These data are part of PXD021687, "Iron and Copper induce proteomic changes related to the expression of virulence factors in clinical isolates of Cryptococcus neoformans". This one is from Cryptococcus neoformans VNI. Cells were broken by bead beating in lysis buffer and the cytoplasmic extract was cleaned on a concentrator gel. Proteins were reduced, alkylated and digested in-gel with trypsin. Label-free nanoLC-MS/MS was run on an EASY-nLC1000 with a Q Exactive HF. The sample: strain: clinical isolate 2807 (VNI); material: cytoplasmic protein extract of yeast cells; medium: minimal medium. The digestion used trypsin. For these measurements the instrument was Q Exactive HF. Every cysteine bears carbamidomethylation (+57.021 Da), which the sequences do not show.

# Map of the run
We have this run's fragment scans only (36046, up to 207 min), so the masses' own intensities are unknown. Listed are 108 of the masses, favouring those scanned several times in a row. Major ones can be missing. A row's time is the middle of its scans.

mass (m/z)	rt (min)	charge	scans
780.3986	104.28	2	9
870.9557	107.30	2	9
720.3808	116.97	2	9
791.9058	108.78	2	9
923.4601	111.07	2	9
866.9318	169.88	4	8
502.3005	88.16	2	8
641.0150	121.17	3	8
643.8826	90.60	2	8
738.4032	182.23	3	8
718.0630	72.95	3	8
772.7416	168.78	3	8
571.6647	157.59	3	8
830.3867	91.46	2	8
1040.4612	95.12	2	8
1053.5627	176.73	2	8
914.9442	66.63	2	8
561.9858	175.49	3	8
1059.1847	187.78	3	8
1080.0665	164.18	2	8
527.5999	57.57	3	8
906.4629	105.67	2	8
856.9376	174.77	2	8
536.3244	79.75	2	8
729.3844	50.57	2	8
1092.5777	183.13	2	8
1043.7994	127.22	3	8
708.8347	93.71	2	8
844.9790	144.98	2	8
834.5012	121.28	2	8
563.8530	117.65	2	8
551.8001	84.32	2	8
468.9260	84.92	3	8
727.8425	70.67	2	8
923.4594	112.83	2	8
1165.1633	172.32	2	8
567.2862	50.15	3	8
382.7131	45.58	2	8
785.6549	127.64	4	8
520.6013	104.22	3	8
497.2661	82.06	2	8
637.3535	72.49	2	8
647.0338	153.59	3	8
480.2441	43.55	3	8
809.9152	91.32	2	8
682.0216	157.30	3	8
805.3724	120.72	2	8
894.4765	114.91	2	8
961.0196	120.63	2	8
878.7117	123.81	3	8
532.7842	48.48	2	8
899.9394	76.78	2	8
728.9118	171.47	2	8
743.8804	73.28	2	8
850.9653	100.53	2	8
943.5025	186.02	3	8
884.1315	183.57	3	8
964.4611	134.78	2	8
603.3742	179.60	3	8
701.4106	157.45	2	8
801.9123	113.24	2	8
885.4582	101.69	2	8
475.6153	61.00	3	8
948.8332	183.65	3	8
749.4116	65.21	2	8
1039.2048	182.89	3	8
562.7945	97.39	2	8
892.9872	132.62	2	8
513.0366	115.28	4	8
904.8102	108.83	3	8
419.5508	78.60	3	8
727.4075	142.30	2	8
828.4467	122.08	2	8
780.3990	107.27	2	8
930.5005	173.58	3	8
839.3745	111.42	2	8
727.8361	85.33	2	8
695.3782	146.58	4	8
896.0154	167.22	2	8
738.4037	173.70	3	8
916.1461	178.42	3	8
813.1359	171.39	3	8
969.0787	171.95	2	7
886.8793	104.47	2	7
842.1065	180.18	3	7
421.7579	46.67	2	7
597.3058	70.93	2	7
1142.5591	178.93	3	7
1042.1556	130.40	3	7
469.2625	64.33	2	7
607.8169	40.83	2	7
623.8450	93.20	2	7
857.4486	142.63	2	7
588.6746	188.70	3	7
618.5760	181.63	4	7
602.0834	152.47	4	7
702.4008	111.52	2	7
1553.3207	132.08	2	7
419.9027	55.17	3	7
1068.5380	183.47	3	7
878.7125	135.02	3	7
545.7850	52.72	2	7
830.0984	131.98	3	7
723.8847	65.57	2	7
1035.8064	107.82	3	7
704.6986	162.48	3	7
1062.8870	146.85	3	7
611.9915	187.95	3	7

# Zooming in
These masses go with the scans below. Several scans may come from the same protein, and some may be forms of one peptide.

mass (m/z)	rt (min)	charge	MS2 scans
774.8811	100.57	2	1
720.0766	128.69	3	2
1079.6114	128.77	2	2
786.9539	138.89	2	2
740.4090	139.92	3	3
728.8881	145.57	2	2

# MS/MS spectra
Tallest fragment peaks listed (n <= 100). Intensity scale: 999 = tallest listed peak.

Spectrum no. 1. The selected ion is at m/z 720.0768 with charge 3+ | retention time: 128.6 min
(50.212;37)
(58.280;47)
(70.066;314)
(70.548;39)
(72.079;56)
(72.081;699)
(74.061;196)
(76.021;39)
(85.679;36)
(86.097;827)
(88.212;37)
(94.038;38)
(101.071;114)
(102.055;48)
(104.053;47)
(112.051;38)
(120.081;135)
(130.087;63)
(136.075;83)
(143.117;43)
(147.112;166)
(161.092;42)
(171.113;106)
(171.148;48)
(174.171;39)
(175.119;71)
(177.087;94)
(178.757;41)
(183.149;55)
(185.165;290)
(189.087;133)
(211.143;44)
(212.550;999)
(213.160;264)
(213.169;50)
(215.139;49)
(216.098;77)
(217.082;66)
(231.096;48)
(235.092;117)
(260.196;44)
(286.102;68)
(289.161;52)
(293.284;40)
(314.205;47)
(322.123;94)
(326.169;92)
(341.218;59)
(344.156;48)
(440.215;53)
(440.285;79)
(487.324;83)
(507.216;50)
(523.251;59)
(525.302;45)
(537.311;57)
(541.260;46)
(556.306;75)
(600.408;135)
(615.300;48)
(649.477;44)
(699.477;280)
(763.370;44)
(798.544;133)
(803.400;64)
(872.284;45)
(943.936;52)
Candidate: LVTNQYTPLDNTVVLNLIK [99%]
Explained peaks: 86.097 (imm L/I), 72.081 (imm V), 70.066 (imm P), 185.165 (a2), 699.477 (y6), 213.160 (b2), 74.061 (y1²⁺), 147.112 (y1), 600.408 (y5), 798.544 (y7), 101.071 (imm Q), 326.169 (internal-PLD), 487.324 (y4), 136.075 (imm Y), 440.285 (internal-VLNL), 216.098 (internal-TN), 556.306 (b5), 803.400 (b7-NH3), 130.087 (y1-NH3), 341.218 (internal-LNL), 183.149 (internal-PL-CO), 440.215 (internal-PLDN), 507.216 (internal-TNQY), 344.156 (internal-TNQ), 314.205 (b3), 541.260 (internal-PLDNT), 260.196 (y2), 211.143 (internal-PL)

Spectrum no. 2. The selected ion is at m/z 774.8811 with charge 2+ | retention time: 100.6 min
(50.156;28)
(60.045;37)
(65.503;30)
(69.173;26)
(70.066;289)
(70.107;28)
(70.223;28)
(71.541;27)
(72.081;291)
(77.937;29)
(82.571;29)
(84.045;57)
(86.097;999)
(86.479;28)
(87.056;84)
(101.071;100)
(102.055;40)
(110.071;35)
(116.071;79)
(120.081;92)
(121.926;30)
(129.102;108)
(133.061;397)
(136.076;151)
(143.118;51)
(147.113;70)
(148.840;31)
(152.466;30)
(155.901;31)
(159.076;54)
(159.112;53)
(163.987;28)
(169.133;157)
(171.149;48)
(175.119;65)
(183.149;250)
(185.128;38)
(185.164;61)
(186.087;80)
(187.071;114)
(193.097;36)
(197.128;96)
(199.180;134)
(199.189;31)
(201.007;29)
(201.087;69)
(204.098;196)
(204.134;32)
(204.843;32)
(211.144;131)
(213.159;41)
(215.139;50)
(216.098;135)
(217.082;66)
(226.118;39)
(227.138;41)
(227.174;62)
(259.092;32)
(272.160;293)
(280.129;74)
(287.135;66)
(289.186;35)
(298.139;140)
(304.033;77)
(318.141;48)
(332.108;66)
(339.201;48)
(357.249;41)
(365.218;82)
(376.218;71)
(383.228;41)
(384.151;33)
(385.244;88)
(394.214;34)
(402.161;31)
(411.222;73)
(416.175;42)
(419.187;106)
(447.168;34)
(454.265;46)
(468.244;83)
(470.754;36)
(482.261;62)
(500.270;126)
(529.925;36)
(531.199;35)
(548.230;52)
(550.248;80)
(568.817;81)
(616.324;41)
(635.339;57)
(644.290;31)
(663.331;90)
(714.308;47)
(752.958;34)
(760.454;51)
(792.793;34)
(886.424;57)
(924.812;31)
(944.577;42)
Candidate: no peptide assigned

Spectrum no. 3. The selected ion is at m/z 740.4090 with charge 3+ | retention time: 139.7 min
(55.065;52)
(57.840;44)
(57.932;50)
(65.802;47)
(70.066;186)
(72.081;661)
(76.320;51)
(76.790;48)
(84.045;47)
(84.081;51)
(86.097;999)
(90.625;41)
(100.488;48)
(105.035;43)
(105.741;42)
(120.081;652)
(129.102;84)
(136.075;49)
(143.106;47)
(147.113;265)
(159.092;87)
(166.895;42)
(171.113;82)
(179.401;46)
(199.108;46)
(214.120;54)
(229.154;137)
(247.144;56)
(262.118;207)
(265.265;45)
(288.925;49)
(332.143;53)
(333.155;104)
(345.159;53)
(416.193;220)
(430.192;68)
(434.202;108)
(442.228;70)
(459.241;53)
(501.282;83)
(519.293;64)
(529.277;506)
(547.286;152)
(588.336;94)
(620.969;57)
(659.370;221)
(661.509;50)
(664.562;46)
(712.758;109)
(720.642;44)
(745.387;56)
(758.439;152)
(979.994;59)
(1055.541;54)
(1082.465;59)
Candidate: GGFATIPTTAAFVGGIVAQEAIK [90%]
Explained peaks: 86.097 (imm L/I), 72.081 (imm V), 120.081 (imm F), 529.277 (b6-H2O), 147.113 (y1), 659.370 (y6), 416.193 (b5-H2O), 262.118 (b3), 70.066 (imm P), 758.439 (y7), 547.286 (b6), 434.202 (b5), 333.155 (b4), 588.336 (y5), 129.102 (y1-H2O), 171.113 (internal-GI), 442.228 (internal-QEAI), 519.293 (a6), 745.387 (b8), 247.144 (internal-FV), 214.120 (internal-VGG), 84.081 (imm K-NH3), 84.045 (imm E-H2O), 199.108 (internal-PT)

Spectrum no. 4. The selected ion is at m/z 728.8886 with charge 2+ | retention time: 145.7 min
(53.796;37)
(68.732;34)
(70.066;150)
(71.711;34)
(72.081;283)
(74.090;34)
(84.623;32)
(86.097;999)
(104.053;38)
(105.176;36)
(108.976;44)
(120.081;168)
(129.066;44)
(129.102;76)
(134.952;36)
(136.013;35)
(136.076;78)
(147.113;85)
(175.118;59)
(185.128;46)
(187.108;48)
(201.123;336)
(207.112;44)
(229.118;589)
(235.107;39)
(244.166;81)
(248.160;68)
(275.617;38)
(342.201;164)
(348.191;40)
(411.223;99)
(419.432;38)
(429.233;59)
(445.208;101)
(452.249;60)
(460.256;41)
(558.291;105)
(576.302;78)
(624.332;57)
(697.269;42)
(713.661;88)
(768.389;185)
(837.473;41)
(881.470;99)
Candidate: DLISFLGSATGFTK [99%]
Explained peaks: 86.097 (imm L/I), 229.118 (b2), 201.123 (a2), 768.389 (y8), 120.081 (imm F), 342.201 (b3), 558.291 (y11²⁺), 881.470 (y9), 411.223 (b4-H2O), 147.113 (y1), 576.302 (b5), 129.102 (y1-H2O), 248.160 (y2), 452.249 (y4), 429.233 (b4), 624.332 (y6), 207.112 (internal-SF-CO), 348.191 (internal-ISF), 235.107 (internal-SF)

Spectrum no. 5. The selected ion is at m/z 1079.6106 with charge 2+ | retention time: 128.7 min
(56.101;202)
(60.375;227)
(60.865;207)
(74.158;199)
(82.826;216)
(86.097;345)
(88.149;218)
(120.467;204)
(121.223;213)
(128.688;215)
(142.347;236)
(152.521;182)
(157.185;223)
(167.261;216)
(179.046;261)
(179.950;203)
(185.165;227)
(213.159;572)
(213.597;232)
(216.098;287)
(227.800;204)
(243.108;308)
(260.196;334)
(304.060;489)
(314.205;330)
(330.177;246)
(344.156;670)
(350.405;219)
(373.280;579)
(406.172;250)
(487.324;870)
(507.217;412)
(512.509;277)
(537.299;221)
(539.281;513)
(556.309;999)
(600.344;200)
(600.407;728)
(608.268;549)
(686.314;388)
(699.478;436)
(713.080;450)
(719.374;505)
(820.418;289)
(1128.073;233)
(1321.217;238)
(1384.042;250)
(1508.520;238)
Same neutral mass as scan 1, at another charge and at about the same time. The peaks in common include scan 1's b2, b3, b5, y2, y4, y5 and y6.
Candidate: LVTNQYTPLDNTVVLNLIK [99%]
Explained peaks: 556.309 (b5), 487.324 (y4), 600.407 (y5), 344.156 (internal-TNQ), 373.280 (y3), 213.159 (b2), 539.281 (b5-NH3), 719.374 (b6), 699.478 (y6), 507.217 (internal-TNQY), 86.097 (imm L/I), 260.196 (y2), 314.205 (b3), 243.108 (internal-NQ), 820.418 (b7), 216.098 (internal-TN), 406.172 (internal-NQY), 185.165 (a2)

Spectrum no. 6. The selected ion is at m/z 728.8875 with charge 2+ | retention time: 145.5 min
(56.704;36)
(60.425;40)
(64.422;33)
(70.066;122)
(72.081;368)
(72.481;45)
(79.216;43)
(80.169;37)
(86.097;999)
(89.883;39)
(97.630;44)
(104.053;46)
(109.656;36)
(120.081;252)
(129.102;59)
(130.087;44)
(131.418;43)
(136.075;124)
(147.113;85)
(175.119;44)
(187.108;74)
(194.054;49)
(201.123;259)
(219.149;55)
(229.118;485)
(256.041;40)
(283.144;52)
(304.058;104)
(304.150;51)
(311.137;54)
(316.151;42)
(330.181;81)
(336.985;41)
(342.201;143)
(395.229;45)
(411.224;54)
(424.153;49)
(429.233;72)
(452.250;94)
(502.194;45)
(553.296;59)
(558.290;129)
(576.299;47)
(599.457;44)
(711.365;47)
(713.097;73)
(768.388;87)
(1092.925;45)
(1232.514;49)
The same precursor as scan 4 and at about the same time. Recurring here: scan 4's b2, b3, b4, b5, y1, y4, y8 and y11²⁺.
Candidate: DLISFLGSATGFTK [99%]
Explained peaks: 86.097 (imm L/I), 229.118 (b2), 201.123 (a2), 120.081 (imm F), 342.201 (b3), 558.290 (y11²⁺), 452.250 (y4), 768.388 (y8), 147.113 (y1), 429.233 (b4), 553.296 (y5), 129.102 (y1-H2O), 411.224 (b4-H2O), 711.365 (y7), 576.299 (b5), 395.229 (y3), 130.087 (y1-NH3)

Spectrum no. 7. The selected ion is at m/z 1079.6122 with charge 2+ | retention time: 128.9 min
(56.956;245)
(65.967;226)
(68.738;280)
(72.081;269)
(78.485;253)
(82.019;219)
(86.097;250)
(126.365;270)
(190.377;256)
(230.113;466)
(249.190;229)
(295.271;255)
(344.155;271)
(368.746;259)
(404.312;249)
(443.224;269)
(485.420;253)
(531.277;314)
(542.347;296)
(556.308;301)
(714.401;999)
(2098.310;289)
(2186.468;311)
Candidate: LVTNQYTPLDNTVVLNLIK [60%]
Explained peaks: 556.308 (b5), 72.081 (imm V), 86.097 (imm L/I)

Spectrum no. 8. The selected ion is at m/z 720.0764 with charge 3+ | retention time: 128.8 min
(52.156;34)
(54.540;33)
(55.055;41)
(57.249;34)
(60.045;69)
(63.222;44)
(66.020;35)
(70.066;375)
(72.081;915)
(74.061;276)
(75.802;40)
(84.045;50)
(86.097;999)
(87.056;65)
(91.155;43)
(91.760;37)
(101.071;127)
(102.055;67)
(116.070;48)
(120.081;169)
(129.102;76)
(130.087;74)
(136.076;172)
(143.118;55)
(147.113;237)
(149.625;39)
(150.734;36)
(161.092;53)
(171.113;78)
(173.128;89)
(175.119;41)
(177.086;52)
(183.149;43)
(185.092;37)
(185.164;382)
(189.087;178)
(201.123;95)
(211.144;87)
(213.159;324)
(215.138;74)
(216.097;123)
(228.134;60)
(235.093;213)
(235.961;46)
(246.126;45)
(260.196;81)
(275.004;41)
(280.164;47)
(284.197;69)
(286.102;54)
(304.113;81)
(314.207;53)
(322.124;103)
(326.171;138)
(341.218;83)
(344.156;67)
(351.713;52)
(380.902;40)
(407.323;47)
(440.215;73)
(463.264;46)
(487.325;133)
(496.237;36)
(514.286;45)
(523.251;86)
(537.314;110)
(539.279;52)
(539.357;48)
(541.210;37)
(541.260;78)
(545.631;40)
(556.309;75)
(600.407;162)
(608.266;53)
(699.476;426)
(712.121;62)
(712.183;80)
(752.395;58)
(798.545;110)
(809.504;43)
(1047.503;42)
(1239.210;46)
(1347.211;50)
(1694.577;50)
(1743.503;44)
Same neutral mass as scan 5, in a different charge state and at about the same time. The peaks in common include that scan's b2, b3, b5, y2, y4, y5 and y6.
Candidate: LVTNQYTPLDNTVVLNLIK [99%]
Explained peaks: 86.097 (imm L/I), 72.081 (imm V), 699.476 (y6), 185.164 (a2), 70.066 (imm P), 213.159 (b2), 74.061 (y1²⁺), 147.113 (y1), 136.076 (imm Y), 600.407 (y5), 326.171 (internal-PLD), 487.325 (y4), 101.071 (imm Q), 216.097 (internal-TN), 798.545 (y7), 201.123 (internal-VT), 173.128 (internal-VT-CO), 211.144 (internal-PL), 341.218 (internal-LNL), 260.196 (y2), 541.260 (internal-PLDNT), 129.102 (y1-H2O), 556.309 (b5), 130.087 (y1-NH3), 440.215 (internal-PLDN), 344.156 (internal-TNQ), 87.056 (imm N), 228.134 (internal-LN), 314.207 (b3), 539.279 (b5-NH3), 84.045 (imm Q-NH3), 183.149 (internal-PL-CO)

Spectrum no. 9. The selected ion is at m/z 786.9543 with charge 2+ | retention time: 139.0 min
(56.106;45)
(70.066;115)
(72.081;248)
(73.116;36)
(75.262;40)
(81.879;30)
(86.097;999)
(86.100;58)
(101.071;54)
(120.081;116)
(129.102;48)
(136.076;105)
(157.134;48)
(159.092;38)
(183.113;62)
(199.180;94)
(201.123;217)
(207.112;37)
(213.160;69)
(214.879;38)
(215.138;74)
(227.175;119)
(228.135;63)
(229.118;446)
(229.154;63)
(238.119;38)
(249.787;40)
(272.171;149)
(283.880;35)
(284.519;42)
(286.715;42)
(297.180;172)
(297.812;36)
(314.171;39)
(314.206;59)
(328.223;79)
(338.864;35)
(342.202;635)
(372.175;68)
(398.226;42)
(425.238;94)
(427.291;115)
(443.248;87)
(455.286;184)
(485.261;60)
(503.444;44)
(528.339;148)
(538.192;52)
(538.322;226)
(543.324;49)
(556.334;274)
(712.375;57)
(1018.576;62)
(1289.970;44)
Candidate: unknown

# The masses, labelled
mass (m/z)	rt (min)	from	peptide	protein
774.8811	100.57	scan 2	no label	-
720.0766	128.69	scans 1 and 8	LVTNQYTPLDNTVVLNLIK	NEDD8-activating enzyme E1 regulatory subunit (J9VVH1)
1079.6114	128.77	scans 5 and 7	LVTNQYTPLDNTVVLNLIK	NEDD8-activating enzyme E1 regulatory subunit (J9VVH1)
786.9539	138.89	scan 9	no label	-
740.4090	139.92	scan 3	GGFATIPTTAAFVGGIVAQEAIK	NEDD8-activating enzyme E1 regulatory subunit (J9VVH1)
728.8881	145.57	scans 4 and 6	DLISFLGSATGFTK	Cleavage and polyadenylation specificity factor subunit 2 (J9VKQ4)

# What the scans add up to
- Scans 1, 3, 5 and 8: 2 peptides of NEDD8-activating enzyme E1 regulatory subunit (CNAG_06219, J9VVH1). These scans cover residues 521-562 of its 570 residues. Scan 7 may belong here too.